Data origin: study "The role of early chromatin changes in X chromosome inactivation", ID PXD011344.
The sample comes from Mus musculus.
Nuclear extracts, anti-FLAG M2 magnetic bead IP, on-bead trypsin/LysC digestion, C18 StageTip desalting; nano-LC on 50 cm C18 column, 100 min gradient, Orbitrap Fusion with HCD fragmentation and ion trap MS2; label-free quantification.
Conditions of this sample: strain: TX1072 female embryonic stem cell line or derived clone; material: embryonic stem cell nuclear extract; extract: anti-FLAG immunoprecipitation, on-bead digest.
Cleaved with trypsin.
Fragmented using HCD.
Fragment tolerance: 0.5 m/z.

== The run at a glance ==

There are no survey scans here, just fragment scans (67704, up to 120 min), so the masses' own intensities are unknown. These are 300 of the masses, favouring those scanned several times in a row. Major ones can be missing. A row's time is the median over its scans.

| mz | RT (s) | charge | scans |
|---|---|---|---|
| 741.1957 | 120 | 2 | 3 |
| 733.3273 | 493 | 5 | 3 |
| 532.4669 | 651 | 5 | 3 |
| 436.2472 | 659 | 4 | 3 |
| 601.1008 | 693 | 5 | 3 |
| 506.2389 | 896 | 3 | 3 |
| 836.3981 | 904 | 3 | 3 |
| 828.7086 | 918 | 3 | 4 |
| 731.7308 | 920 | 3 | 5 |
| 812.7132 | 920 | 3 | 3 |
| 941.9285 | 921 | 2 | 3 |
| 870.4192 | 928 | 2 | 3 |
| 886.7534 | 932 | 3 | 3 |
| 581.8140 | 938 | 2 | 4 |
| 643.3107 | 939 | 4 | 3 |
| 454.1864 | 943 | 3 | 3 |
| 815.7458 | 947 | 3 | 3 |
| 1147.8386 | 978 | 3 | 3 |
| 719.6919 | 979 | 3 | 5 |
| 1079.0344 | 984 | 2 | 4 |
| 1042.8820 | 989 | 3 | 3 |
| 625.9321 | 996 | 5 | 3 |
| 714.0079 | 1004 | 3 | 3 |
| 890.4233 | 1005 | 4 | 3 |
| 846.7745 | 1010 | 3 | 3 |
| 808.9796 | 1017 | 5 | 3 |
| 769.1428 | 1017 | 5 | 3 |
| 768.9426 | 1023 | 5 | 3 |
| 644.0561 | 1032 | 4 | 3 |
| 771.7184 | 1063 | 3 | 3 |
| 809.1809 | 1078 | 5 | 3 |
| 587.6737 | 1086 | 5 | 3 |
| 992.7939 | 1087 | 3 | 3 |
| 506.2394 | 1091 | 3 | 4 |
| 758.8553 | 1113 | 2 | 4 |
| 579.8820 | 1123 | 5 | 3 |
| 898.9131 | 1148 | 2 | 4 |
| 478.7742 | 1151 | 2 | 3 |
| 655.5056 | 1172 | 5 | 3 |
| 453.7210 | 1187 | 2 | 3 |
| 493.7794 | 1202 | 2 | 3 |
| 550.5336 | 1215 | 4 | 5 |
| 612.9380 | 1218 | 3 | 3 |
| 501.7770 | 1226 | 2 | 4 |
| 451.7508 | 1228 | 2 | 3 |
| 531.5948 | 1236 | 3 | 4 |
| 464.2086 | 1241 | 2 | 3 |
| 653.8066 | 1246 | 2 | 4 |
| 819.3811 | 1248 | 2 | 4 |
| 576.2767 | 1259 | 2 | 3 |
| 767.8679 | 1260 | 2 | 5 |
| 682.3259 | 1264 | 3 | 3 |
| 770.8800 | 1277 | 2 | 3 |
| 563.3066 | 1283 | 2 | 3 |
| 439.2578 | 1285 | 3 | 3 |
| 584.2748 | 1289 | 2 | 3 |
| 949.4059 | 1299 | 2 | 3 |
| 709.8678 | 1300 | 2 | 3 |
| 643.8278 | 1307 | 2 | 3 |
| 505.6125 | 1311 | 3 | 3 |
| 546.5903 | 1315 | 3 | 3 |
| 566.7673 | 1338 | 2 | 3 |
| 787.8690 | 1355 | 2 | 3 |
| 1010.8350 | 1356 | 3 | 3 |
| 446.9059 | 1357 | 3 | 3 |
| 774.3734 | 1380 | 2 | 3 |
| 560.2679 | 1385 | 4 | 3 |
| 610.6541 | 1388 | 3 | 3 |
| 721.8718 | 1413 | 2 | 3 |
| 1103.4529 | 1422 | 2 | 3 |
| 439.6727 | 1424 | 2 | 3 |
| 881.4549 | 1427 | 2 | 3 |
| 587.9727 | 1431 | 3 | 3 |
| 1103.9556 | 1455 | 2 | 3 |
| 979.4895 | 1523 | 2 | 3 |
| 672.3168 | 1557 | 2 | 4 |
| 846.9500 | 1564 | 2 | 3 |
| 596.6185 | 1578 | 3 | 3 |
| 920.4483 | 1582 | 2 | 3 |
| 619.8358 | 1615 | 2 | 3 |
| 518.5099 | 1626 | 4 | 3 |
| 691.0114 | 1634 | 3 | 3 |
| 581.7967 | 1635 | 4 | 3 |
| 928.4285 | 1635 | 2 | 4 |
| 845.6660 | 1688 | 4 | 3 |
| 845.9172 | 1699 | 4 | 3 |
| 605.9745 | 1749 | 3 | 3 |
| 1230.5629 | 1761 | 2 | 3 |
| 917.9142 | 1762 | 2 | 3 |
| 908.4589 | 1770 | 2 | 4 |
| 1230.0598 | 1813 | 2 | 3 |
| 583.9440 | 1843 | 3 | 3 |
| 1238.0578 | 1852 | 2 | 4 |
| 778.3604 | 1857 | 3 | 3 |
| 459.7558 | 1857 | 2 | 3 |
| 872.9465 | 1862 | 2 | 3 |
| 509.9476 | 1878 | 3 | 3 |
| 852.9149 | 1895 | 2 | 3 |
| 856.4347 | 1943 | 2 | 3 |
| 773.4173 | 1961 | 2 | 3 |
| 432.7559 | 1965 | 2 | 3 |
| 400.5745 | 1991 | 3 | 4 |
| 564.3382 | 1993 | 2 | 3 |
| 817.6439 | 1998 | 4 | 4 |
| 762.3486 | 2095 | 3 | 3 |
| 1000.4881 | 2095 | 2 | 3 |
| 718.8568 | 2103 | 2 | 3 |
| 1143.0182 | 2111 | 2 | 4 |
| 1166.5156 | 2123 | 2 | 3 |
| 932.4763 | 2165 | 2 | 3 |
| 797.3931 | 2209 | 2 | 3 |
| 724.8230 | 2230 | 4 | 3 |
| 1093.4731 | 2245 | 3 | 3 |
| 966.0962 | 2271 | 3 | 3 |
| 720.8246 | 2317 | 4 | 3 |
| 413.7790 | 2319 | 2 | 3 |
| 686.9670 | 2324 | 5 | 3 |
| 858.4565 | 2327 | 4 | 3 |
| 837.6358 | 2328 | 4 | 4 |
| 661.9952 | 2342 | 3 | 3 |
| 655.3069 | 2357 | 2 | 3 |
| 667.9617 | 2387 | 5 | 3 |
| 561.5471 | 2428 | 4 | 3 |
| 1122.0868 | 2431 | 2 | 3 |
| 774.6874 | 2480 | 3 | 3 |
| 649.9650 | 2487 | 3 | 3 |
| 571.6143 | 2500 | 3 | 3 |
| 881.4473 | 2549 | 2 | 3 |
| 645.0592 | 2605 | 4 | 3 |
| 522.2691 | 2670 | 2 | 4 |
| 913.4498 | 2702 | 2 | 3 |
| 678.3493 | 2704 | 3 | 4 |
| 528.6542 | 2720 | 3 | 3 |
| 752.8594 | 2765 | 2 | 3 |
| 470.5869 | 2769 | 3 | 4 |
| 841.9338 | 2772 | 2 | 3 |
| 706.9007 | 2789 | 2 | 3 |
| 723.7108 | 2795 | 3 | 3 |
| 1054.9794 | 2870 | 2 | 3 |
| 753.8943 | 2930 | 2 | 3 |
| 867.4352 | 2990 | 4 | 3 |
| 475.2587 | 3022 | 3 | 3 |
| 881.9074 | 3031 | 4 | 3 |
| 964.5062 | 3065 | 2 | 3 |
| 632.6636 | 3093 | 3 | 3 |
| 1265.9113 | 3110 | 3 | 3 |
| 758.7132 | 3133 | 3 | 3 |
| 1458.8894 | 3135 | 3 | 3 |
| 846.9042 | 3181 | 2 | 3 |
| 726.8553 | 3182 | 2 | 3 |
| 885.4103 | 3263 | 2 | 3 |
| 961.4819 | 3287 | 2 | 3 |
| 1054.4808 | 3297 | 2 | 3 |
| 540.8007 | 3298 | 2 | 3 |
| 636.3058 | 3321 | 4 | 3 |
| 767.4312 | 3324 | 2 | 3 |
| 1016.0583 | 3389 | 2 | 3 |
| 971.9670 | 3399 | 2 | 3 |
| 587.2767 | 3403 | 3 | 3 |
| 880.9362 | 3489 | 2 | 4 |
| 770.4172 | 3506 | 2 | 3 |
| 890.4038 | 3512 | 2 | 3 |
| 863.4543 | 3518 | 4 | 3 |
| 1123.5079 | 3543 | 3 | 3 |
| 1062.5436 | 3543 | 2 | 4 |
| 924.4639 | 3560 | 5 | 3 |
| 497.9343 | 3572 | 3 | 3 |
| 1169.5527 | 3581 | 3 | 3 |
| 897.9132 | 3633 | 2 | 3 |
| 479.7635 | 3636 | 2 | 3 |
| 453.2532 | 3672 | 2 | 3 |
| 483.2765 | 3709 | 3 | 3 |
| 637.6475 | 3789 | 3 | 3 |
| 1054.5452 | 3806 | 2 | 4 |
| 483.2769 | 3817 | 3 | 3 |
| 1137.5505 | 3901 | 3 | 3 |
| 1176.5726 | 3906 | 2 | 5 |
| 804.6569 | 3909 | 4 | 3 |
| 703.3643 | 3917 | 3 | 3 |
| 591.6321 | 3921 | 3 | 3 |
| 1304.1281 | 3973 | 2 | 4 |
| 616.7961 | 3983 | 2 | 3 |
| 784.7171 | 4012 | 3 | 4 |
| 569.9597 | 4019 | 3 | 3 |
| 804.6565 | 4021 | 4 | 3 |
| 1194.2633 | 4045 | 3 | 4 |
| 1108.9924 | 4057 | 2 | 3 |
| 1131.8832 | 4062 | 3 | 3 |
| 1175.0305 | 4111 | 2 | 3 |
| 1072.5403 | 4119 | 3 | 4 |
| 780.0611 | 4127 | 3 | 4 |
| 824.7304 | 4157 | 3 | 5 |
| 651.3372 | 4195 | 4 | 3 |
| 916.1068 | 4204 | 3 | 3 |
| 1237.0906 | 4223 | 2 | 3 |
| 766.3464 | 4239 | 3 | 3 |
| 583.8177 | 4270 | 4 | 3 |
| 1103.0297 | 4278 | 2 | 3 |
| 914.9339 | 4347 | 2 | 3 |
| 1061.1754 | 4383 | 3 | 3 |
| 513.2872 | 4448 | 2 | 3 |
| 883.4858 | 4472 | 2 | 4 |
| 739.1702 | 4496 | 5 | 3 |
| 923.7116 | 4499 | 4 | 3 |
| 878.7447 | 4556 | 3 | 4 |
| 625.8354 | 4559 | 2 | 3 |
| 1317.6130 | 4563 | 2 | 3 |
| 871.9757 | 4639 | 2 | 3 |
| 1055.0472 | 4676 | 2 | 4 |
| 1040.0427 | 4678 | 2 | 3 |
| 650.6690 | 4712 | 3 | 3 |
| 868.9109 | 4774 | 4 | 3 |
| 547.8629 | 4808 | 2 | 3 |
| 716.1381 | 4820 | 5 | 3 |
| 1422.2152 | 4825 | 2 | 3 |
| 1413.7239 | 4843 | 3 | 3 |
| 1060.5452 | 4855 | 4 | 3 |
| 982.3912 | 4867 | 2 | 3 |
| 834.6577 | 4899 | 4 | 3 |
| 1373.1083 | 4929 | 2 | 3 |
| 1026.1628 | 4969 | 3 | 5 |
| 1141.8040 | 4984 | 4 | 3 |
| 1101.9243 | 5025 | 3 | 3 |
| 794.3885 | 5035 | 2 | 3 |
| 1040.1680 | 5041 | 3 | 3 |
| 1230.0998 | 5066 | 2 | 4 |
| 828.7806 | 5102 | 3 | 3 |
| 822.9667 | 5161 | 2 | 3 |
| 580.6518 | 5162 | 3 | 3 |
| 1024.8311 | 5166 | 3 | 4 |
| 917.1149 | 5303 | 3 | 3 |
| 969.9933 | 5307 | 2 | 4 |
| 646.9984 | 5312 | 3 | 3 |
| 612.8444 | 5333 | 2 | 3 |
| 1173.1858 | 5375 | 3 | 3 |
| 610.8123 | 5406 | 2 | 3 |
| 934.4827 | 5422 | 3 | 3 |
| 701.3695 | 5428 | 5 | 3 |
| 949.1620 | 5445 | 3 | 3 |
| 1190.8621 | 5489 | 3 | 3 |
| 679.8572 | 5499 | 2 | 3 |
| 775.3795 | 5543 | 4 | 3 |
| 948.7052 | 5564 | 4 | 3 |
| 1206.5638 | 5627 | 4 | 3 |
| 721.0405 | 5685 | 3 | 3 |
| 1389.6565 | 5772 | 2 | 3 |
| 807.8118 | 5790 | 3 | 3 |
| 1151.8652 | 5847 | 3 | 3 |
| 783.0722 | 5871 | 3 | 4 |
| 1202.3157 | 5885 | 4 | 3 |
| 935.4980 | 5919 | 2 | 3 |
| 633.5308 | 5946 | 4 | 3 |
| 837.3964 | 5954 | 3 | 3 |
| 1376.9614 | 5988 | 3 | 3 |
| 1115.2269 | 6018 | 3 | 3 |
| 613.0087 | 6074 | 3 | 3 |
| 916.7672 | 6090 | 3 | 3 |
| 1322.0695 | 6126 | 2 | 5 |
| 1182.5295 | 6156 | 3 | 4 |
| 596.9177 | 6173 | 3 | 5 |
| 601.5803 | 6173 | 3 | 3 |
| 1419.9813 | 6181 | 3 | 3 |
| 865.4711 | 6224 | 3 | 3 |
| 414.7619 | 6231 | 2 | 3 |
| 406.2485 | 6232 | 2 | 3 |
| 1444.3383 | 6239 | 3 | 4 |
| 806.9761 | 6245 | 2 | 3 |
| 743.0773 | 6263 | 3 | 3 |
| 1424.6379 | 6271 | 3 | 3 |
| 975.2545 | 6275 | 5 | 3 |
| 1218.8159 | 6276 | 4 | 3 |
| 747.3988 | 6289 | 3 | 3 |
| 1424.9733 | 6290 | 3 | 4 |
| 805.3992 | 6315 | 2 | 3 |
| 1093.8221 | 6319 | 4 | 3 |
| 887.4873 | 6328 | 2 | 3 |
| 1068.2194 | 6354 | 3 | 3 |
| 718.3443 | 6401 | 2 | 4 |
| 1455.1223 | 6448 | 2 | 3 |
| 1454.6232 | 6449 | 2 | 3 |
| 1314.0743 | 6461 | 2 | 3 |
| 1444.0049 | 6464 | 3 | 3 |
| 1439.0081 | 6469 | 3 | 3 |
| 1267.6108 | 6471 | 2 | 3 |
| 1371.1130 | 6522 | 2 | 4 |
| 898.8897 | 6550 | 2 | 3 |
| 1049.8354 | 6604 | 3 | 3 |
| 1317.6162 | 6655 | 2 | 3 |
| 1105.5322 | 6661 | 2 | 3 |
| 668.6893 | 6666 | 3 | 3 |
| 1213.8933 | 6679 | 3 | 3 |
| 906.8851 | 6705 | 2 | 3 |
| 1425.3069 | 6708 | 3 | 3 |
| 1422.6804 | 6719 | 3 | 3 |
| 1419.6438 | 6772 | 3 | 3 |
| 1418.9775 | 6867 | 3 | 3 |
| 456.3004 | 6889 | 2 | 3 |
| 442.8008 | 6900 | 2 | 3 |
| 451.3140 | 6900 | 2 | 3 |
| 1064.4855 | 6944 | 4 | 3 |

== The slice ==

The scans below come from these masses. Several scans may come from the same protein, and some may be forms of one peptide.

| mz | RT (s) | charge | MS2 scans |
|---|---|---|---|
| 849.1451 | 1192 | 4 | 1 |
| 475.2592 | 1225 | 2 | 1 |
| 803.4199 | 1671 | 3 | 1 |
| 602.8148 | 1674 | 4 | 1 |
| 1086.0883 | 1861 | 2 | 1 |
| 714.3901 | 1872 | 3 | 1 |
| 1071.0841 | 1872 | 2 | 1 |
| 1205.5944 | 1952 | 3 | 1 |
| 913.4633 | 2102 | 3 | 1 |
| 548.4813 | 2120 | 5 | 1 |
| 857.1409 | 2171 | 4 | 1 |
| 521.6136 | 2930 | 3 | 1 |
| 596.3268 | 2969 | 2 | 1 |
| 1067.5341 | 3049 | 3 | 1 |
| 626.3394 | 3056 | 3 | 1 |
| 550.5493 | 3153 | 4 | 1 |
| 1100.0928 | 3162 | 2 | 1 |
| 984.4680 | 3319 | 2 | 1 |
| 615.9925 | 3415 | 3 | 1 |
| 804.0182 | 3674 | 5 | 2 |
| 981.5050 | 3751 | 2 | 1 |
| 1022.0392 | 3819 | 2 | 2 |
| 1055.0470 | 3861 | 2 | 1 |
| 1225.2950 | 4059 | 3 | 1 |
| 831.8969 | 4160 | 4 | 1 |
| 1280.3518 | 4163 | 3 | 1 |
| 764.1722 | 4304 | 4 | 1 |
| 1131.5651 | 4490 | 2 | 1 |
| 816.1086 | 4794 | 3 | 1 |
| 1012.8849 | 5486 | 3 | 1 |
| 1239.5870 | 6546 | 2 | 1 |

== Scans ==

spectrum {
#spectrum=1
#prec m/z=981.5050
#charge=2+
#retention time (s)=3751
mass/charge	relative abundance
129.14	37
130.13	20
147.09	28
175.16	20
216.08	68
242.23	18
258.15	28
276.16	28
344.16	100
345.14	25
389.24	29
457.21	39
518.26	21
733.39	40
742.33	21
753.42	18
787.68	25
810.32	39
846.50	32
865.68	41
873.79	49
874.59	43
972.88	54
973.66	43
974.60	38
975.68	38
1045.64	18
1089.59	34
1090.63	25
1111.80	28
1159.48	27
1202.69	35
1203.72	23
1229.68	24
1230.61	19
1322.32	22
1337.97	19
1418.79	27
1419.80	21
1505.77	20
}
What it could be:
1) SQQLSSELDKLSQELEK: 0.99
From: Protein Daple (Ccdc88c, Q6VGS5)
Assignments: y(1)-H2O at 129.14; y(1) at 147.09; b(2) at 216.08; y(2)-H2O at 258.15; y(2) at 276.16; b(3) at 344.16; y(3) at 389.24; b(4) at 457.21; y(4) at 518.26; y(6) at 733.39; b(7)-H2O at 742.33; y(13)^2 at 753.42; b(14)^2 at 787.68; y(14)^2 at 810.32; y(7) at 846.50; y(15)^2 at 873.79; p-H2O^2 at 972.88; y(8) at 974.60; y(9) at 1089.59; y(9) 13C at 1090.63; y(10) at 1202.69; y(10) 13C at 1203.72; b(11) at 1229.68; b(11) 13C at 1230.61; y(12) at 1418.79; y(12) 13C at 1419.80; y(13) at 1505.77

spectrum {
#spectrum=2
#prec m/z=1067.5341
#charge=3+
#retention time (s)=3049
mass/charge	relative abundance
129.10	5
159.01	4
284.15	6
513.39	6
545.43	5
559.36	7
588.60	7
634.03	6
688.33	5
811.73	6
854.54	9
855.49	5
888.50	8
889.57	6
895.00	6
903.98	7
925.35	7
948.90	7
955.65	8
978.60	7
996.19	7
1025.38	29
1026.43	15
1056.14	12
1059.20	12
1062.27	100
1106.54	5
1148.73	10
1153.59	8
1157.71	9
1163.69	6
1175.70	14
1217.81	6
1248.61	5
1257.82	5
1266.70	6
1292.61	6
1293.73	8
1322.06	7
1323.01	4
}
What it could be:
1) SERLELSYQSVSAENLQLQHSLESSTHK: 0.90
From: Protein Daple (Ccdc88c, Q6VGS5)
Assignments: y(1)-H2O at 129.10; y(2) at 284.15; y(9)^2 at 513.39; y(5) at 559.36; y(11)^2 at 634.03; y(6) at 688.33; y(14)^2 at 811.73; y(8) at 888.50; y(8) 13C at 889.57; b(16)-H2O^2 at 895.00; b(16)^2 at 903.98; b(8) at 978.60; y(9) at 1025.38; y(9) 13C at 1026.43; b(9) at 1106.54; y(10) at 1153.59; b(10)-H2O at 1175.70; y(11) at 1266.70; b(11) at 1292.61; y(23)^2 at 1293.73

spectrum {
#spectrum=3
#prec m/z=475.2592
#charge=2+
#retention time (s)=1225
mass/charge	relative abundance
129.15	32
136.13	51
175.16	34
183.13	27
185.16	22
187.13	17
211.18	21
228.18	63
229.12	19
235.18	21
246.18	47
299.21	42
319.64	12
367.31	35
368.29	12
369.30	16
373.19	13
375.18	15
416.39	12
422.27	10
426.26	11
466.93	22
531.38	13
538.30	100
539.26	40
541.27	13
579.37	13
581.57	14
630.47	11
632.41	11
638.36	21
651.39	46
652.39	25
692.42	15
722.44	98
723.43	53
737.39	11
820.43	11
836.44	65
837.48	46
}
What it could be:
1) INAIYEAR: 0.99
From: DENN domain-containing protein 2A (Dennd2a, Q8C4S8)
Assignments: imm. Y at 136.13; y(1) at 175.16; b(2)-NH3 at 211.18; b(2) at 228.18; y(2) at 246.18; b(3) at 299.21; y(3) at 375.18; y(4) at 538.30; y(4) 13C at 539.26; y(5) at 651.39; y(5) 13C at 652.39; y(6) at 722.44; y(6) 13C at 723.43; y(7) at 836.44

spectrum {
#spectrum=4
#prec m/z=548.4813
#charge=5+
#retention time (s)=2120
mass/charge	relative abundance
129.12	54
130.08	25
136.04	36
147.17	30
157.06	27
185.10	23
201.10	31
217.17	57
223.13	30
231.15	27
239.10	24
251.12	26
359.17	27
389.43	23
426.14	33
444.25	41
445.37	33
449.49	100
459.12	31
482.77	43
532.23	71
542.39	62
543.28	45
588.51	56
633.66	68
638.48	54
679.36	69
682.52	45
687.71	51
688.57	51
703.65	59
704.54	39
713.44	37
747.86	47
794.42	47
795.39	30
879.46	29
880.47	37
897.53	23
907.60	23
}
What it could be:
1) HLDGIEHTKEDVVTEQIDFSAARK: 0.90
From: PALM2-AKAP2 fusion protein (Pakap, O54931)
Assignments: y(1)-H2O at 129.12; y(1) at 147.17; a(2) or y(4)^2 at 223.13; b(2) at 251.12; b(12)^3 at 459.12; y(5) at 532.23; b(11)^2 at 638.48; y(6) at 679.36; b(12)^2 or b(18)^3 at 687.71; y(7) at 794.42; y(7) 13C at 795.39; y(8) or b(16)-H2O^2 at 907.60

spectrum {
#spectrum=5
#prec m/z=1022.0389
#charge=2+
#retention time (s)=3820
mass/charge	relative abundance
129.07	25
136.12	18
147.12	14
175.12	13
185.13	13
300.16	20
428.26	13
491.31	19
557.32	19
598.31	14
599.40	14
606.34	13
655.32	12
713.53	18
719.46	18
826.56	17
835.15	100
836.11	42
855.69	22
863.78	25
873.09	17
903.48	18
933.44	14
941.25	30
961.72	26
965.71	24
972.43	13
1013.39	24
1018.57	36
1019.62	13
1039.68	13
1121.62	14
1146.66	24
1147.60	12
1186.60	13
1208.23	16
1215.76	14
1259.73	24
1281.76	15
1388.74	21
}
What it could be:
1) LWQQVELKDAILDDSAAK: 0.99
From: Protein Daple (Ccdc88c, Q6VGS5)
Assignments: y(1)-H2O at 129.07; y(1) at 147.12; b(2) at 300.16; b(3) at 428.26; y(5) at 491.31; y(6) at 606.34; b(5) at 655.32; y(7) at 719.46; y(9) at 903.48; y(17)^2 at 965.71; p-H2O^2 at 1013.39; y(10) at 1018.57; y(10) 13C at 1019.62; y(11) at 1146.66; y(11) 13C at 1147.60; y(12) at 1259.73; y(13) at 1388.74

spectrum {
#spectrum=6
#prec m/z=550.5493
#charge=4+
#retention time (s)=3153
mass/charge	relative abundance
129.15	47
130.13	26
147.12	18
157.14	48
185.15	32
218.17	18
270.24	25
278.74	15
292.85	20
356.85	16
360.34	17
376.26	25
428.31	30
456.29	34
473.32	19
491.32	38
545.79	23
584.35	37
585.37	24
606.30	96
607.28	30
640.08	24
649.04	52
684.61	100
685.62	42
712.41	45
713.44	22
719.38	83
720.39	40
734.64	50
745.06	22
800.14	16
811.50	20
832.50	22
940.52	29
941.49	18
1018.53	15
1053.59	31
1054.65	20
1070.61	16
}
Relative to scan 5, the neutral mass is about 156.10 Da heavier. Recurring here: that scan's y(1), y(5), y(6), y(7) and y(10). Shifted by that mass: scan 5's b(2) to 456.29 (b(3) here), b(3) to 584.35 (b(4) here), b(5) to 811.50 (b(6) here).
What it could be:
1) RLWQQVELKDAILDDSAAK: 0.99
From: Protein Daple (Ccdc88c, Q6VGS5)
Assignments: a(1) or y(1)-H2O at 129.15; y(1) at 147.12; y(2) at 218.17; b(2) at 270.24; b(4)^2 at 292.85; b(5)^2 at 356.85; y(7)^2 at 360.34; y(4) at 376.26; a(3) at 428.31; b(3) at 456.29; y(5)-H2O at 473.32; y(5) at 491.32; b(4) at 584.35; y(6) at 606.30; y(6) 13C at 607.28; b(10)-H2O^2 at 640.08; b(10)^2 at 649.04; b(11)^2 at 684.61; b(5) at 712.41; b(5) 13C at 713.44; y(7) at 719.38; y(7) 13C at 720.39; b(6) at 811.50; y(8) at 832.50; b(7) at 940.52; b(7) 13C at 941.49; y(10) at 1018.53; b(8) at 1053.59; b(8) 13C at 1054.65

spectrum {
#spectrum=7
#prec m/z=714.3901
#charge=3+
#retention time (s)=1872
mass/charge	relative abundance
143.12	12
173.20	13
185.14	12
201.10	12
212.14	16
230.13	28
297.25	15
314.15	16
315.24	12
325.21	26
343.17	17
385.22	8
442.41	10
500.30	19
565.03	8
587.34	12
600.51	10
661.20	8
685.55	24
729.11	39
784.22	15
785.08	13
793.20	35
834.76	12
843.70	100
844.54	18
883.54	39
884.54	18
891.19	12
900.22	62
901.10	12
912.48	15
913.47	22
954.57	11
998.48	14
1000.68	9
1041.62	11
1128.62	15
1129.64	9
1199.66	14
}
What it could be:
1) AASLLTQSGLASSAPAKSPGAQK: 0.99
From: a variant or close relative of Ribosomal L1 domain-containing protein 1 (Rsl1d1, Q8BVY0)
Assignments: b(2) at 143.12; b(3)-H2O at 212.14; b(3) at 230.13; b(4)-H2O at 325.21; b(4) at 343.17; y(4)-H2O at 385.22; y(9)^2 at 442.41; y(5) at 500.30; y(12)^2 at 565.03; y(6) at 587.34; y(13)^2 at 600.51; y(15)^2 or b(7) at 685.55; y(16)^2 at 729.11; y(17)^2 at 793.20; y(18)^2 at 843.70; y(9) at 883.54; y(9) 13C at 884.54; y(19)-H2O^2 at 891.19; y(19)^2 at 900.22; y(10) at 954.57; b(22)^2 at 998.48; y(11) at 1041.62; y(12) at 1128.62; y(12) 13C at 1129.64; y(13) at 1199.66

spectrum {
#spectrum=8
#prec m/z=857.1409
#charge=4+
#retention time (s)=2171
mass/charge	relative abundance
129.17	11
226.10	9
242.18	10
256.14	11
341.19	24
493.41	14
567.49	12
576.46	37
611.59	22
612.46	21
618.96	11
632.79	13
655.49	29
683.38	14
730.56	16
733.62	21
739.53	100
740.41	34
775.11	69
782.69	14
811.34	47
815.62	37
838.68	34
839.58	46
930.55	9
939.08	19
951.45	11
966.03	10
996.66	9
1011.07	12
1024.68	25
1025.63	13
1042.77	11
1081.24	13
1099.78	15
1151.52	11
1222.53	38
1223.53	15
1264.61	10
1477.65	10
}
What it could be:
1) ANGHSTDQPQDLLGNSLQAPASPSSSTSSHCSSR as its M+1 isotope: 0.85
From: PALM2-AKAP2 fusion protein (Pakap, O54931)
Assignments: b(3)-NH3 at 226.10; b(11)^2 at 576.46; b(12)^2 at 632.79; y(13)^2 at 655.49; b(7) at 683.38; y(15)^2 at 739.53; b(15)^2 or y(16)^2 at 775.11; b(8) at 811.34; y(17)^2 at 838.68; y(19)^2 or b(18)^2 at 939.08; y(9) at 951.45; y(21)^2 at 1024.68; y(22)^2 at 1081.24; b(11) at 1151.52; y(12) at 1222.53; y(12) 13C at 1223.53; b(12) at 1264.61; y(15) at 1477.65

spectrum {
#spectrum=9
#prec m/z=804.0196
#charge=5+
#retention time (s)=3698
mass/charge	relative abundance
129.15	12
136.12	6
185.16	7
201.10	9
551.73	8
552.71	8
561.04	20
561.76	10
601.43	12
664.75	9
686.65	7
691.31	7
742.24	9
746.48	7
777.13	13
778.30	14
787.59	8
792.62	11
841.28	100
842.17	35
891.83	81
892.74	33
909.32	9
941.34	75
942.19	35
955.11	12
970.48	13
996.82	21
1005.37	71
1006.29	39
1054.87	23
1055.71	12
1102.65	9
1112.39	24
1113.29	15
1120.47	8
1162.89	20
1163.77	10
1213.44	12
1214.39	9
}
What it could be:
1) MKGSASESPSASVAEATTTDVQVTPTALLQLDREQIRK: 0.90
From: Ribosomal L1 domain-containing protein 1 (Rsl1d1, Q8BVY0)
Assignments: y(1)-H2O at 129.15; b(12)^2 at 561.04; b(7) at 691.31; y(12)^2 or y(19)^3 at 742.24; b(8) at 778.30; y(13)^2 at 792.62; y(14)^2 at 841.28; y(15)^2 at 891.83; y(16)^2 at 941.34; b(20)^2 at 955.11; y(17)^2 or a(11) at 1005.37; y(18)^2 at 1054.87; y(19)^2 at 1112.39; b(12) at 1120.47; y(20)^2 at 1162.89; y(21)^2 at 1213.44

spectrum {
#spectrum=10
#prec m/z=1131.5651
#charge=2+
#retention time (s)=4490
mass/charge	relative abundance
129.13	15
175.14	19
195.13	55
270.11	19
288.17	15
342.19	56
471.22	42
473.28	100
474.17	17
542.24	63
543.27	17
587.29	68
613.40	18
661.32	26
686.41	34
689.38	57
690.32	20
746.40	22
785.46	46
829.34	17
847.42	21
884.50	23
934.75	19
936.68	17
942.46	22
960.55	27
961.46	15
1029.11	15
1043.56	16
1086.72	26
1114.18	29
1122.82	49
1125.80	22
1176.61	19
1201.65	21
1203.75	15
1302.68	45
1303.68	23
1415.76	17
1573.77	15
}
What it could be:
1) GHFEAFGTLTDCVVVVNPQTK: 0.99
From: Heterogeneous nuclear ribonucleoprotein A0 (Hnrnpa0, Q9CX86)
Assignments: y(1)-H2O at 129.13; b(2) at 195.13; b(3) at 342.19; b(4) at 471.22; y(4) at 473.28; y(4) 13C at 474.17; b(5) at 542.24; b(5) 13C at 543.27; y(5) at 587.29; a(6) at 661.32; y(6) at 686.41; b(6) at 689.38; b(6) 13C at 690.32; b(7) at 746.40; y(7) at 785.46; b(8)-H2O at 829.34; b(8) at 847.42; y(8) at 884.50; b(9)-H2O at 942.46; b(9) at 960.55; b(9) 13C at 961.46; b(10)-H2O at 1043.56; y(10) at 1086.72; p-H2O^2 at 1122.82; b(11) at 1176.61; y(11) at 1201.65; y(12) at 1302.68; y(12) 13C at 1303.68; y(13) at 1415.76; y(15) at 1573.77

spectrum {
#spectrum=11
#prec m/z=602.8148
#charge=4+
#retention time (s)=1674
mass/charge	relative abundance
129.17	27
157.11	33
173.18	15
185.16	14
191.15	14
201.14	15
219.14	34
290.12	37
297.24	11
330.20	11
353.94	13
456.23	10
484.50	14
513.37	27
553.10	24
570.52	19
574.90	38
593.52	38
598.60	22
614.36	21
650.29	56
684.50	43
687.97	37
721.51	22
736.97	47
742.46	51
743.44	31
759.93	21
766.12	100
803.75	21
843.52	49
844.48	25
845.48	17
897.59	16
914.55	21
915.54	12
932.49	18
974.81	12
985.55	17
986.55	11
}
What it could be:
1) ISFLHQQLKGEYEELHAHTK: 0.99
From: Protein Daple (Ccdc88c, Q6VGS5)
Assignments: y(1)-H2O at 129.17; a(2) at 173.18; b(2) at 201.14; y(5)^2 at 297.24; b(3)-H2O at 330.20; y(6)^2 at 353.94; y(4) at 456.23; b(8)^2 at 484.50; y(5) at 593.52; y(16)^3 at 650.29; y(17)^3 at 687.97; y(12)^2 at 721.51; y(18)^3 at 736.97; y(19)^3 at 766.12; y(16)^2 at 974.81

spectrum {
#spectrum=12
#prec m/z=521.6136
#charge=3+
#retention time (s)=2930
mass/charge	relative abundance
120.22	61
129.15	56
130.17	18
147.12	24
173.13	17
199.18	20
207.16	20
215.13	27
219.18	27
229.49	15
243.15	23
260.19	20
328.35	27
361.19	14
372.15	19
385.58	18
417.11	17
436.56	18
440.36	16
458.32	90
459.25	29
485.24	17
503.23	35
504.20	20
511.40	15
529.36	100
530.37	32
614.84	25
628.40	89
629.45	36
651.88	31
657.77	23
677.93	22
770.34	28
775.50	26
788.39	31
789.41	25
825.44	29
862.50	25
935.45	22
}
What it could be:
1) DGAKMPTSFVAPTIK: 0.99
From: Protein Daple (Ccdc88c, Q6VGS5)
Assignments: imm. F at 120.22; y(1)-H2O at 129.15; y(1) at 147.12; b(2) at 173.13; y(2)-NH3 at 243.15; y(2) at 260.19; y(3) at 361.19; b(4) at 372.15; y(4)-H2O at 440.36; y(4) at 458.32; y(4) 13C at 459.25; b(5)-H2O at 485.24; b(5) at 503.23; y(5)-H2O at 511.40; y(5) at 529.36; y(5) 13C at 530.37; y(6) at 628.40; y(6) 13C at 629.45; b(8)-H2O at 770.34; y(7) at 775.50; b(8) at 788.39; y(8) at 862.50; b(9) at 935.45

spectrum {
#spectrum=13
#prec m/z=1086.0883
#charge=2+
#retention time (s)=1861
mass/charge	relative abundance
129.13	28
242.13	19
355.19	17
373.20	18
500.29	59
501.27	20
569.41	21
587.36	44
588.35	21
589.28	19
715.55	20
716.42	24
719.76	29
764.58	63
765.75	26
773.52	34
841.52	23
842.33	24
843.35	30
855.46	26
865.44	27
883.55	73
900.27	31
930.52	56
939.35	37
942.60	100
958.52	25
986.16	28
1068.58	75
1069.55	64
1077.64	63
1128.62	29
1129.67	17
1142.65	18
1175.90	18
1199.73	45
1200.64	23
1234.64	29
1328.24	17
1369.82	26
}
What it could be:
1) ATSLLTQSGLASSAPAKSPGAQK: 0.90
From: Ribosomal L1 domain-containing protein 1 (Rsl1d1, Q8BVY0)
Assignments: y(1)-H2O at 129.13; b(3)-H2O at 242.13; b(4)-H2O at 355.19; b(4) at 373.20; y(5) at 500.29; y(5) 13C at 501.27; b(6)-H2O at 569.41; y(6) or b(6) at 587.36; y(7) or b(7) at 715.55; b(9)-H2O at 841.52; b(9)-NH3 at 842.33; y(18)^2 at 843.35; y(9)-H2O at 865.44; y(9) at 883.55; y(19)^2 at 900.27; y(12) at 1128.62; y(12) 13C at 1129.67; y(13) at 1199.73; y(15) at 1369.82

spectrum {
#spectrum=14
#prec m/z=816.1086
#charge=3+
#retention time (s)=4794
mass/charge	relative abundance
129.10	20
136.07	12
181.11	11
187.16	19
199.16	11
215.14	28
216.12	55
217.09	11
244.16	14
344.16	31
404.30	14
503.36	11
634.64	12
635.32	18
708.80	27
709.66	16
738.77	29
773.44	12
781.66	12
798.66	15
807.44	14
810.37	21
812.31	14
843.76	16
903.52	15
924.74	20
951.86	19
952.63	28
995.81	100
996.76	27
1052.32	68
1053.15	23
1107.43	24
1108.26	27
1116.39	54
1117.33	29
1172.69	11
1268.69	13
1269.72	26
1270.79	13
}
Relative to scan 1, this peptide measures about 484.31 Da heavier. Shared peaks include that scan's b(2) and b(3). Moved by the same mass, divided by the ion's charge: that scan's y(13)^2 to 995.81 (y(18)^2 here), y(14)^2 to 1052.32 (y(19)^2 here).
What it could be:
1) SQQLSSELDKLSQELEKVGLSK: 0.90
From: Protein Daple (Ccdc88c, Q6VGS5)
Assignments: y(1)-H2O at 129.10; b(2)-NH3 at 199.16; b(2) at 216.12; b(3) at 344.16; y(4) at 404.30; y(5) at 503.36; y(17)^3 at 635.32; p-H2O^3 at 810.37; b(15)^2 or y(15)^2 at 843.76; y(17)^2 at 951.86; y(18)^2 at 995.81; y(19)^2 at 1052.32; b(20)^2 or y(20)-H2O^2 at 1107.43; y(20)^2 or b(10) at 1116.39

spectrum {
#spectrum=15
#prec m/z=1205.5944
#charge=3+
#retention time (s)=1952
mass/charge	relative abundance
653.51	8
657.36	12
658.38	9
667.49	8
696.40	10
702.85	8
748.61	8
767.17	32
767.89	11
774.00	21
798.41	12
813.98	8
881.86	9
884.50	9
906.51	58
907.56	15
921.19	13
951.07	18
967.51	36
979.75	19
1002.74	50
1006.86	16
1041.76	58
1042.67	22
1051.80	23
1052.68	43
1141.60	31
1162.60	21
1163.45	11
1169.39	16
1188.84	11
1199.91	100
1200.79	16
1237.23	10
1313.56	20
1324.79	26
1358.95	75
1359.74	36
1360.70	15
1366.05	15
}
What it could be:
1) ALREKGPSQPPTAAQPSGPVNMEETRPEGGYFSK as its M+1 isotope: 0.70
2) ALREKGPSQPPTAAQPSGPVN[Deamidated]MEETRPEGGYFSK: 0.05
3) ALREKGPSQPPTAAQ[Deamidated]PSGPVNMEETRPEGGYFSK: 0.05
From: PALM2-AKAP2 fusion protein (Pakap, O54931)
Assignments, taking the likeliest candidate: b(13)^2 at 667.49; b(14)^2 at 702.85; b(15)^2 at 767.17; y(14)-H2O^2 at 813.98; y(8) at 884.50; y(16)^2 at 921.19; b(9) at 967.51; y(19)^2 at 1041.76; y(10) at 1141.60; b(24)^2 at 1237.23; b(26)^2 at 1366.05

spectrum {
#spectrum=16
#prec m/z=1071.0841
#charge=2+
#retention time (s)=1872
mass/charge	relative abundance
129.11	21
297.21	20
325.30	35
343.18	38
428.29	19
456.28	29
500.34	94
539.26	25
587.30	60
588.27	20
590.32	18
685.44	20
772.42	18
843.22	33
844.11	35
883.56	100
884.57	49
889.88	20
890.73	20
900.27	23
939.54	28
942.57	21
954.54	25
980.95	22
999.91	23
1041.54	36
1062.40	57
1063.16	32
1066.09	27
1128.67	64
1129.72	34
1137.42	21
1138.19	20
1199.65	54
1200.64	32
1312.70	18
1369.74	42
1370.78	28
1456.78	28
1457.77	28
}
Same neutral mass as scan 7, at another charge and at about the same time. Shared peaks include scan 7's y(5), y(6), y(9), y(10), y(11), y(12), y(13) and y(19)^2.
What it could be:
1) AASLLTQSGLASSAPAKSPGAQK: 0.99
From: a variant or close relative of Ribosomal L1 domain-containing protein 1 (Rsl1d1, Q8BVY0)
Assignments: y(1)-H2O at 129.11; b(4) at 343.18; a(5) at 428.29; b(5) at 456.28; y(5) at 500.34; b(6)-H2O at 539.26; y(6) at 587.30; y(6) 13C at 588.27; b(7) at 685.44; b(8) at 772.42; y(9) at 883.56; y(9) 13C at 884.57; y(19)^2 at 900.27; b(10) at 942.57; y(10) at 954.54; y(21)^2 at 999.91; y(11) at 1041.54; p-H2O^2 at 1062.40; y(12) at 1128.67; y(12) 13C at 1129.72; y(13) at 1199.65; y(13) 13C at 1200.64; y(14) at 1312.70; y(15) at 1369.74; y(15) 13C at 1370.78; y(16) at 1456.78; y(16) 13C at 1457.77

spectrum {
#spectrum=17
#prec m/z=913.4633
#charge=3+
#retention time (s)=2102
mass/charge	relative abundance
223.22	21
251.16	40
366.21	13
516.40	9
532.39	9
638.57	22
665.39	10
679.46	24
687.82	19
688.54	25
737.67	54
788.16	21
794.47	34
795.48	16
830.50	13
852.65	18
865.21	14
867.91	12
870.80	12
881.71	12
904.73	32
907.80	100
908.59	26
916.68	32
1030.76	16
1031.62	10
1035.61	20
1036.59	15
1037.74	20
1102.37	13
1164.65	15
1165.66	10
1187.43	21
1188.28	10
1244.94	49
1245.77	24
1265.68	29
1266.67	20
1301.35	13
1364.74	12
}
Same neutral mass as scan 4, at another charge and at about the same time. Recurring here: scan 4's b(2), b(11)^2, y(5), y(6) and y(7).
What it could be:
1) HLDGIEHTKEDVVTEQIDFSAARK: 0.99
From: PALM2-AKAP2 fusion protein (Pakap, O54931)
Assignments: a(2) or y(4)^2 at 223.22; b(2) at 251.16; b(3) at 366.21; b(9)^2 at 516.40; y(5) at 532.39; b(11)^2 at 638.57; b(6) at 665.39; y(6) at 679.46; b(13)^2 at 737.67; b(14)^2 at 788.16; y(7) at 794.47; y(7) 13C at 795.48; y(22)^3 at 830.50; b(15)^2 at 852.65; y(23)^3 at 867.91; p-H2O^3 at 907.80; b(16)^2 at 916.68; b(18)^2 at 1030.76; y(9) at 1035.61; y(9) 13C at 1036.59; y(18)^2 at 1037.74; y(19)^2 at 1102.37; y(10) at 1164.65; y(10) 13C at 1165.66; y(21)^2 at 1187.43; y(22)^2 at 1244.94; y(11) at 1265.68; y(11) 13C at 1266.67; y(23)^2 at 1301.35; y(12) at 1364.74

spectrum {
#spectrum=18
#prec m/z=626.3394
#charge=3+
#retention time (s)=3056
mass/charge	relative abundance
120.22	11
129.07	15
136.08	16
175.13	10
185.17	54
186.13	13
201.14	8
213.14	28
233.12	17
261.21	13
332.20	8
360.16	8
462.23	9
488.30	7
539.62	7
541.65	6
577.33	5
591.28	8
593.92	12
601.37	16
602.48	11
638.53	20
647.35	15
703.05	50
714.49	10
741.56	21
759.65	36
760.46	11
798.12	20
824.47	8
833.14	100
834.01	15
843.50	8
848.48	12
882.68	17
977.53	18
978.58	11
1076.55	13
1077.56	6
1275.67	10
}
What it could be:
1) IVFLEAQVEEKESLSR: 0.99
From: Protein Daple (Ccdc88c, Q6VGS5)
Assignments: imm. F at 120.22; y(1) at 175.13; a(2) at 185.17; b(2) at 213.14; a(3) at 332.20; y(4) at 462.23; y(5) at 591.28; y(10)-H2O^2 at 593.92; y(11)^2 at 638.53; y(12)^2 at 703.05; y(13)^2 at 759.65; y(14)^2 at 833.14; y(7) at 848.48; y(15)^2 at 882.68; y(8) at 977.53; y(8) 13C at 978.58; y(9) at 1076.55; y(9) 13C at 1077.56; y(11) at 1275.67

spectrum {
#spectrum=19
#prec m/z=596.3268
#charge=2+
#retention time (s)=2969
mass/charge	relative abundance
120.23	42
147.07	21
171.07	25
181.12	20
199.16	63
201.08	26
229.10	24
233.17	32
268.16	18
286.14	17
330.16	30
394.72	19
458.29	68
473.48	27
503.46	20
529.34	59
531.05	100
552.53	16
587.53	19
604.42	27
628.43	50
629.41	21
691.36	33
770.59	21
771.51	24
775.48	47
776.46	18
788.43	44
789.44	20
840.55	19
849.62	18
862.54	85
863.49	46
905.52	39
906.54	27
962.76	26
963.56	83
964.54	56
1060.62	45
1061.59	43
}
Relative to scan 12, the neutral mass is about 371.18 Da lighter. The peaks in common include that scan's y(1), y(4), y(5), y(6), y(7) and y(8).
What it could be:
1) MPTSFVAPTIK: 0.99
From: Protein Daple (Ccdc88c, Q6VGS5)
Assignments: imm. F at 120.23; y(1) at 147.07; a(2) at 201.08; b(2) at 229.10; b(3) at 330.16; y(4) at 458.29; y(9)-H2O^2 at 473.48; y(5) at 529.34; y(10)^2 at 531.05; p-H2O^2 at 587.53; y(6) at 628.43; y(6) 13C at 629.41; y(7) at 775.48; y(7) 13C at 776.46; y(8) at 862.54; y(8) 13C at 863.49; y(9) at 963.56; y(9) 13C at 964.54; y(10) at 1060.62

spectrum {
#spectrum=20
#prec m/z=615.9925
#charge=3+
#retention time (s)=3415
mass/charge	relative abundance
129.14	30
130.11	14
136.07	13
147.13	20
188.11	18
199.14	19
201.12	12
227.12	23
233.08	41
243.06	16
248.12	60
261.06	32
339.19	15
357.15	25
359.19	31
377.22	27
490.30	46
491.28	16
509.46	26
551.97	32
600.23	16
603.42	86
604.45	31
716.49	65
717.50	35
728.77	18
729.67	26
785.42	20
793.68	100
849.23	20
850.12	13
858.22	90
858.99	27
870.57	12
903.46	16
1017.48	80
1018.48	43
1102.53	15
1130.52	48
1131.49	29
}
What it could be:
1) MEELREDNIILIETK: 0.99
From: Protein Daple (Ccdc88c, Q6VGS5)
Assignments: y(1)-H2O at 129.14; y(1) at 147.13; a(2) at 233.08; b(2)-H2O at 243.06; y(2) at 248.12; b(2) at 261.06; y(3)-H2O or y(6)^2 at 359.19; y(3) at 377.22; y(4) at 490.30; y(4) 13C at 491.28; b(8)^2 at 509.46; y(5) at 603.42; y(5) 13C at 604.45; y(6) at 716.49; y(6) 13C at 717.50; y(12)^2 at 728.77; y(13)^2 at 793.68; y(14)^2 at 858.22; b(7) at 903.46; b(8) at 1017.48; b(8) 13C at 1018.48; b(9) at 1130.52; b(9) 13C at 1131.49

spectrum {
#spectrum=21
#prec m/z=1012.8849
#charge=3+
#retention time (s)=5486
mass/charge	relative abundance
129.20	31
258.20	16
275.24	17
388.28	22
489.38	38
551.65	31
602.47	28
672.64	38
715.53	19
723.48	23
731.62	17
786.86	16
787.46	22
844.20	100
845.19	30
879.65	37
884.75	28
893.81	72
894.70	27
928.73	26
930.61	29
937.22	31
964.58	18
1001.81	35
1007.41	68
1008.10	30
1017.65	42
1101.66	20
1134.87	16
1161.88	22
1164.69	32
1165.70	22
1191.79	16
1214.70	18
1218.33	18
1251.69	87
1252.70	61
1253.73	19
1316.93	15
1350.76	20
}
What it could be:
1) [Gln->pyro-Glu]-QLLKEQLQHLETQNVSFSSQILTLQK: 0.99
From: Protein Daple (Ccdc88c, Q6VGS5)
Assignments: y(1)-H2O at 129.20; y(2)-NH3 at 258.20; y(2) at 275.24; y(3) at 388.28; y(4) at 489.38; b(9)^2 at 551.65; y(5) at 602.47; b(11)^2 at 672.64; y(6) at 715.53; b(6) at 723.48; b(13)^2 at 786.86; b(14)^2 at 844.20; b(15)-H2O^2 at 884.75; b(15)^2 at 893.81; y(8) at 930.61; b(16)^2 at 937.22; b(8) at 964.58; b(17)-H2O^2 at 1001.81; y(9) at 1017.65; b(9) at 1101.66; b(20)^2 at 1161.88; y(10) at 1164.69; y(10) 13C at 1165.70; b(10) at 1214.70; b(21)^2 at 1218.33; y(11) at 1251.69; y(11) 13C at 1252.70

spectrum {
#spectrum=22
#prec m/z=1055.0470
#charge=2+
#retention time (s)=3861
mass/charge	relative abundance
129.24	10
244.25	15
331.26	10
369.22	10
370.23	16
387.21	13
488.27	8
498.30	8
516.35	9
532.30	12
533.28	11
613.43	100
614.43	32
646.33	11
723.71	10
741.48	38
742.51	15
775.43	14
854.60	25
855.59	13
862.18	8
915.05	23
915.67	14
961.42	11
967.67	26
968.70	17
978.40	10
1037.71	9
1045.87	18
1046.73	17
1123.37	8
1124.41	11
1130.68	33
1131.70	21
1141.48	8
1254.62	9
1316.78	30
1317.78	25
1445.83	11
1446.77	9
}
What it could be: not identified

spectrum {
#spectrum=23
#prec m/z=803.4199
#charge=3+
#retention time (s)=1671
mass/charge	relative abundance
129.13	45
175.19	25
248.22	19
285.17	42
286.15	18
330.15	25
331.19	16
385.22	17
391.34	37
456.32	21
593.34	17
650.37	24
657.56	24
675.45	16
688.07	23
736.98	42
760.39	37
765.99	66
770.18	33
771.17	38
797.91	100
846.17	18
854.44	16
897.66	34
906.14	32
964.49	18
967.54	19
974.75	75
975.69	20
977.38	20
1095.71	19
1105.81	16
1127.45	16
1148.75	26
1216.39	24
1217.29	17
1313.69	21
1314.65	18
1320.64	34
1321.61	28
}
The same neutral mass as scan 11, at another charge and at about the same time. Recurring here: that scan's y(4), y(5), y(16)^2, y(16)^3, y(17)^3, y(18)^3 and y(19)^3.
What it could be:
1) ISFLHQQLKGEYEELHAHTK: 0.99
From: Protein Daple (Ccdc88c, Q6VGS5)
Assignments: y(1)-H2O at 129.13; y(2) at 248.22; b(3)-H2O at 330.15; y(3) at 385.22; y(4) at 456.32; y(5) at 593.34; y(16)^3 at 650.37; y(11)^2 at 657.56; b(17)^3 at 675.45; y(17)^3 at 688.07; y(18)^3 at 736.98; y(19)^3 at 765.99; b(7) at 854.44; y(15)^2 at 906.14; y(8) at 964.49; b(8) at 967.54; y(16)^2 at 974.75; b(16)^2 at 977.38; b(9) at 1095.71; y(9) at 1127.45; y(11) at 1313.69; y(11) 13C at 1314.65

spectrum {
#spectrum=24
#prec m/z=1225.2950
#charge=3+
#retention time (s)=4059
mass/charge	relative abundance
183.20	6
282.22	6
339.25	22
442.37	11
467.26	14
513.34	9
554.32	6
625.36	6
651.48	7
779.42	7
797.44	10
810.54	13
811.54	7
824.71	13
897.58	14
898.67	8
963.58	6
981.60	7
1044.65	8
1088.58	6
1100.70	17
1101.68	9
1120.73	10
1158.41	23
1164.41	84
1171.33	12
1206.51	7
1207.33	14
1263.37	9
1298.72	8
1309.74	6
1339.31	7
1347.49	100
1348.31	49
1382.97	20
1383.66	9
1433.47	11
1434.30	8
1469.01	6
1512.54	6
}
What it could be:
1) LAPLQQSATAPALATGCSSGSNPQIQHFSPTVAPAVR: 0.99
From: Protein Daple (Ccdc88c, Q6VGS5)
Assignments: b(3) at 282.22; y(4) at 442.37; y(5) at 513.34; b(6) at 651.48; y(8) at 810.54; y(8) 13C at 811.54; y(15)^2 at 824.71; y(9) at 897.58; y(9) 13C at 898.67; b(10)-H2O at 963.58; b(10) at 981.60; y(10) at 1044.65; y(22)^2 at 1120.73; y(35)^3 at 1164.41; y(23)^2 at 1171.33; y(24)^2 at 1206.51; y(25)^2 at 1263.37; y(26)^2 at 1298.72; y(12) at 1309.74; y(27)^2 at 1347.49; y(28)^2 at 1382.97; y(29)^2 at 1433.47; y(30)^2 at 1469.01; y(31)^2 at 1512.54

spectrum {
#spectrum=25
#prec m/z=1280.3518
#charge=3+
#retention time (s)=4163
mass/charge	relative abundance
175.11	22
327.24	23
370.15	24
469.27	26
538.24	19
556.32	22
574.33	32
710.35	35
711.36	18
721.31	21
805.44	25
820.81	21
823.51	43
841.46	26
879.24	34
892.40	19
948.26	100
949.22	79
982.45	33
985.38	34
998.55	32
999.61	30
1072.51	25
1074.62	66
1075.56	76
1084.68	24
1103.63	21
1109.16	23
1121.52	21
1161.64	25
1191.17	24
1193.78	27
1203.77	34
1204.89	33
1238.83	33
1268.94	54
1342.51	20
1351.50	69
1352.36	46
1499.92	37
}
What it could be:
1) VVQAASATLPTVPQKPSQNFQIQTTEPTPTQVYIR: 0.90
From: Transcription factor Sp2 (Sp2, Q9D2H6)
Assignments: y(1) at 175.11; b(3) at 327.24; a(4) at 370.15; b(5) at 469.27; b(6)-H2O or y(9)^2 at 538.24; b(6) at 556.32; b(8)-H2O at 710.35; b(8)-H2O 13C at 711.36; b(9)-H2O at 823.51; b(9) at 841.46; y(9) at 1074.62; b(12)-NH3 at 1121.52; y(10) at 1203.77; y(21)^2 at 1238.83; y(23)-H2O^2 or y(23)-NH3^2 at 1342.51; y(23)^2 at 1351.50; y(26)^2 at 1499.92

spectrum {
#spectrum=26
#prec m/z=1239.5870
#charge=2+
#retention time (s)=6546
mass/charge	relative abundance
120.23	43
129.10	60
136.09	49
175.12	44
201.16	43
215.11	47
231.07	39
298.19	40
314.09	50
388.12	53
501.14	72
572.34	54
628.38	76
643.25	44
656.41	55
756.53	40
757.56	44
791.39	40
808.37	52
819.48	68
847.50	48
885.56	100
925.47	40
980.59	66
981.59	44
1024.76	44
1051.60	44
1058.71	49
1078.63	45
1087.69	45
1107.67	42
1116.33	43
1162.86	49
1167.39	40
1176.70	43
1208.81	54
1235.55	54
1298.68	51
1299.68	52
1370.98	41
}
What it could be: none found

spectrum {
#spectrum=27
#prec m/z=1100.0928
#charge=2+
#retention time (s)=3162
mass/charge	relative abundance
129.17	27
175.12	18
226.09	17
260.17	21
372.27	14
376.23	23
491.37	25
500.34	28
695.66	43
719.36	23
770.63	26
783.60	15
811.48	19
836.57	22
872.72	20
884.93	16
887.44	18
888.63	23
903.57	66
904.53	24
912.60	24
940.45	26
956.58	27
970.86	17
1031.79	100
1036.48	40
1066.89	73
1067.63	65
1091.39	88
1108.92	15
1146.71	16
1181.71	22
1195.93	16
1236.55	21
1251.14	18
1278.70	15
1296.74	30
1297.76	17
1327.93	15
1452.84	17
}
Same neutral mass as scan 6, in a different charge state and at about the same time. Shared peaks include scan 6's b(6), b(7), y(4), y(5) and y(7).
What it could be:
1) RLWQQVELKDAILDDSAAK: 0.99
From: Protein Daple (Ccdc88c, Q6VGS5)
Assignments: a(1) or y(1)-H2O at 129.17; y(4) at 376.23; y(5) at 491.37; y(7) at 719.36; b(6) at 811.48; y(16)^2 at 872.72; y(9) at 903.57; y(9) 13C at 904.53; a(7) or b(15)^2 at 912.60; b(7) at 940.45; b(8)-NH3 at 1036.48; p-H2O^2 at 1091.39; y(11) at 1146.71; b(9) at 1181.71; b(10)-H2O at 1278.70; b(10) at 1296.74; b(10) 13C at 1297.76; a(12) at 1452.84

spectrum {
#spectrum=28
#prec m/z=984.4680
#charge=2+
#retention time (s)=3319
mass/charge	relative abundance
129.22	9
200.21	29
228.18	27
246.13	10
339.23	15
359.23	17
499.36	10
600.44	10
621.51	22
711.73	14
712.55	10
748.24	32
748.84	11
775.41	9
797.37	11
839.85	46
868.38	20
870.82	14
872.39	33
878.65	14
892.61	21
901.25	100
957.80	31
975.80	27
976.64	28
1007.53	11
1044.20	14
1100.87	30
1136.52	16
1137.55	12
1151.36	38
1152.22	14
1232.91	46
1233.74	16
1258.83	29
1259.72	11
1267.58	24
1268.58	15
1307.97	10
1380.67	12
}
What it could be:
1) NLMQTLMEDYETHKSK: 0.99
From: PALM2-AKAP2 fusion protein (Pakap, O54931)
Assignments: y(1)-H2O at 129.22; a(2) at 200.21; b(2) at 228.18; b(3) at 359.23; y(4) at 499.36; y(5) at 600.44; y(7) at 892.61; p-H2O^2 at 975.80; y(8) at 1007.53; y(9) at 1136.52; y(9) 13C at 1137.55; y(10) at 1267.58; y(10) 13C at 1268.58; y(11) at 1380.67

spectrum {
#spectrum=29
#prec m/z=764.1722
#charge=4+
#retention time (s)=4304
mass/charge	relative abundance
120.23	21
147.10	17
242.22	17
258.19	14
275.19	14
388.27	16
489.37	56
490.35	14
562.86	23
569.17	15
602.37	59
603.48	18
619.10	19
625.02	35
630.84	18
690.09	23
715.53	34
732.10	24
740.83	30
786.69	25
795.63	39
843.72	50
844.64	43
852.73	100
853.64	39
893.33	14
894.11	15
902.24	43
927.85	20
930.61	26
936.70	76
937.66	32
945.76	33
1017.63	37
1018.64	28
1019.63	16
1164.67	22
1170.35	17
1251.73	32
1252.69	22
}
Compared with scan 21, this peptide measures about 17.03 Da heavier. Recurring here: that scan's y(3), y(4), y(5), y(6), y(8), y(9), y(10) and y(11). Shifted by that mass, divided by the ion's charge: scan 21's b(13)^2 to 795.63, b(14)^2 to 852.73, b(15)^2 to 902.24, b(16)^2 to 945.76, b(20)^2 to 1170.35.
What it could be:
1) QLLKEQLQHLETQNVSFSSQILTLQK: 0.98
From: Protein Daple (Ccdc88c, Q6VGS5)
Assignments: imm. F at 120.23; y(1) at 147.10; b(2) at 242.22; y(2)-NH3 at 258.19; y(2) at 275.19; y(3) at 388.27; y(4) at 489.37; y(4) 13C at 490.35; y(5) at 602.37; y(5) 13C at 603.48; b(16)^3 at 630.84; y(6) at 715.53; b(13)-H2O^2 at 786.69; b(13)^2 at 795.63; y(7) at 843.72; b(14)^2 at 852.73; b(15)^2 at 902.24; y(8) at 930.61; b(16)-H2O^2 at 936.70; b(16)^2 at 945.76; y(9) at 1017.63; y(9) 13C at 1018.64; y(10) at 1164.67; b(20)^2 at 1170.35; y(11) at 1251.73; y(11) 13C at 1252.69

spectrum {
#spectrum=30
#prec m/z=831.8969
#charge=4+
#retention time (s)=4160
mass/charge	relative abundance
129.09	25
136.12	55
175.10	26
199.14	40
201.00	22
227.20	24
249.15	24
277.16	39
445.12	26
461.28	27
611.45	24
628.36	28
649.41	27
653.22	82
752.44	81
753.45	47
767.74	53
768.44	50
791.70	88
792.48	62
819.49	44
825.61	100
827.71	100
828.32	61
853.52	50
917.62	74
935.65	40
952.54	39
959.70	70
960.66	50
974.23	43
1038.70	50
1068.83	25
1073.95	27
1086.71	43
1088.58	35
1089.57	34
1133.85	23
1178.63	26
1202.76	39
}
What it could be:
1) QYRGNEGQMRELQDQLEAEQYFSTLYK: 0.90
From: Rho-associated protein kinase 1 (Rock1, P70335)
Assignments: y(1)-H2O at 129.09; imm. Y at 136.12; y(7)^2 at 461.28; y(5) at 611.45; p-H2O^4 at 827.71; b(14)^2 at 853.52; b(15)^2 at 917.62; b(16)^2 at 974.23; b(17)^2 at 1038.70; b(18)^2 at 1073.95; y(9) at 1178.63; b(20)^2 at 1202.76

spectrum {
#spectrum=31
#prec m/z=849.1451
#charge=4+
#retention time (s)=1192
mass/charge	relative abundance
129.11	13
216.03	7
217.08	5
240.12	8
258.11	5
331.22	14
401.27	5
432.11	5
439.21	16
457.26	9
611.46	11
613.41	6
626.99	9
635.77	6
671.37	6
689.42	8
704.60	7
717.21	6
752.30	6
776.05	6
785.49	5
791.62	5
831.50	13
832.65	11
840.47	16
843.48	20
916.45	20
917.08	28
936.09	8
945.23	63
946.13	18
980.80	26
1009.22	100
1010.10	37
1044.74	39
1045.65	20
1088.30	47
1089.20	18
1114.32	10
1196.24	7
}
What it could be:
1) EQKAPC[Dioxidation]VSESQSAGAGPANAATQGKEGPYSEPSK: 0.35
From: PALM2-AKAP2 fusion protein (Pakap, O54931), if the peptide is right
Assignments: y(1)-H2O at 129.11; y(2)-H2O at 216.03; b(2)-H2O at 240.12; b(2) at 258.11; y(3) at 331.22; b(4)-H2O at 439.21; b(4) at 457.26; y(18)^3 at 611.46; b(6)-H2O at 671.37; y(13)^2 at 704.60; y(26)^3 at 840.47; y(18)^2 at 916.45; y(19)-H2O^2 at 936.09; y(19)^2 at 945.23; y(20)^2 at 980.80; y(21)^2 at 1009.22; y(22)^2 or b(22)^2 at 1044.74; y(23)^2 at 1088.30

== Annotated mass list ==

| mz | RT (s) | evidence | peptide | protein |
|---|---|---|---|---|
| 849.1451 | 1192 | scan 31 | EQKAPC[Dioxidation]VSESQSAGAGPANAATQGKEGPYSEPSK (only a guess) | Pakap, if the peptide is right |
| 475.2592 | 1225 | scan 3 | INAIYEAR | Dennd2a |
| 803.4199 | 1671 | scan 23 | ISFLHQQLKGEYEELHAHTK | Ccdc88c |
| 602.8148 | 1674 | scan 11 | ISFLHQQLKGEYEELHAHTK | Ccdc88c |
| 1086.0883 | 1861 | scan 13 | ATSLLTQSGLASSAPAKSPGAQK | Rsl1d1 |
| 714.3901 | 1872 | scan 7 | AASLLTQSGLASSAPAKSPGAQK | a variant or close relative of Rsl1d1 |
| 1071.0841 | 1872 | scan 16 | AASLLTQSGLASSAPAKSPGAQK | a variant or close relative of Rsl1d1 |
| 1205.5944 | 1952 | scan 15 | ALREKGPSQPPTAAQPSGPVNMEETRPEGGYFSK as its M+1 isotope (modification uncertain) | Pakap |
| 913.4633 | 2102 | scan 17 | HLDGIEHTKEDVVTEQIDFSAARK | Pakap |
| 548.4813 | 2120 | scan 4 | HLDGIEHTKEDVVTEQIDFSAARK | Pakap |
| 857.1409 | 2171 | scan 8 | ANGHSTDQPQDLLGNSLQAPASPSSSTSSHCSSR as its M+1 isotope | Pakap |
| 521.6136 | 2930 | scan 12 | DGAKMPTSFVAPTIK | Ccdc88c |
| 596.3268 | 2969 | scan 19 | MPTSFVAPTIK | Ccdc88c |
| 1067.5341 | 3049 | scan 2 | SERLELSYQSVSAENLQLQHSLESSTHK | Ccdc88c |
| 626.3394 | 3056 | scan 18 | IVFLEAQVEEKESLSR | Ccdc88c |
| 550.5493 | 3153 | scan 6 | RLWQQVELKDAILDDSAAK | Ccdc88c |
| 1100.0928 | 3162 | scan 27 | RLWQQVELKDAILDDSAAK | Ccdc88c |
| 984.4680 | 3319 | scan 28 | NLMQTLMEDYETHKSK | Pakap |
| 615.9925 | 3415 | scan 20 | MEELREDNIILIETK | Ccdc88c |
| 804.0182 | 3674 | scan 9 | MKGSASESPSASVAEATTTDVQVTPTALLQLDREQIRK | Rsl1d1 |
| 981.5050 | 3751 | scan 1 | SQQLSSELDKLSQELEK | Ccdc88c |
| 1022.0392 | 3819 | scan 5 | LWQQVELKDAILDDSAAK | Ccdc88c |
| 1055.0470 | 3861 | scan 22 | unlabelled | - |
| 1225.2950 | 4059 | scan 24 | LAPLQQSATAPALATGCSSGSNPQIQHFSPTVAPAVR | Ccdc88c |
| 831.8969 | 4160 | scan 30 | QYRGNEGQMRELQDQLEAEQYFSTLYK | Rock1 |
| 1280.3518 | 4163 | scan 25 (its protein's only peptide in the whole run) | VVQAASATLPTVPQKPSQNFQIQTTEPTPTQVYIR | Sp2 (rests on one peptide) |
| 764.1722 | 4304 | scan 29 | QLLKEQLQHLETQNVSFSSQILTLQK | Ccdc88c |
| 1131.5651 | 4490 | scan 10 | GHFEAFGTLTDCVVVVNPQTK | Hnrnpa0 |
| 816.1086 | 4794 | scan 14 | SQQLSSELDKLSQELEKVGLSK | Ccdc88c |
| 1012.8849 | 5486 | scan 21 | [Gln->pyro-Glu]-QLLKEQLQHLETQNVSFSSQILTLQK | Ccdc88c |
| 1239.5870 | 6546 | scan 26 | unlabelled | - |

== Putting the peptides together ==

- Scans 1, 2, 5, 6, 11, 12, 14, 18, 19, 20, 21, 23, 24, 27 and 29: 12 peptides of Protein Daple (Ccdc88c, Q6VGS5). These scans cover residues 349-363, 751-778, 840-858, 918-939, 971-986, 1065-1090, 1252-1271, 1712-1726 and 1883-1919 of its 2009 residues.
- Scans 4, 8, 15, 17 and 28: 4 peptides of PALM2-AKAP2 fusion protein (Pakap, O54931). These scans cover residues 327-360, 522-545, 866-899 and 1020-1035 of its 1089 residues. Scan 31 may belong here too.
- Scans 7, 9, 13 and 16: 3 peptides of Ribosomal L1 domain-containing protein 1 (Rsl1d1, Q8BVY0) or of its close relatives.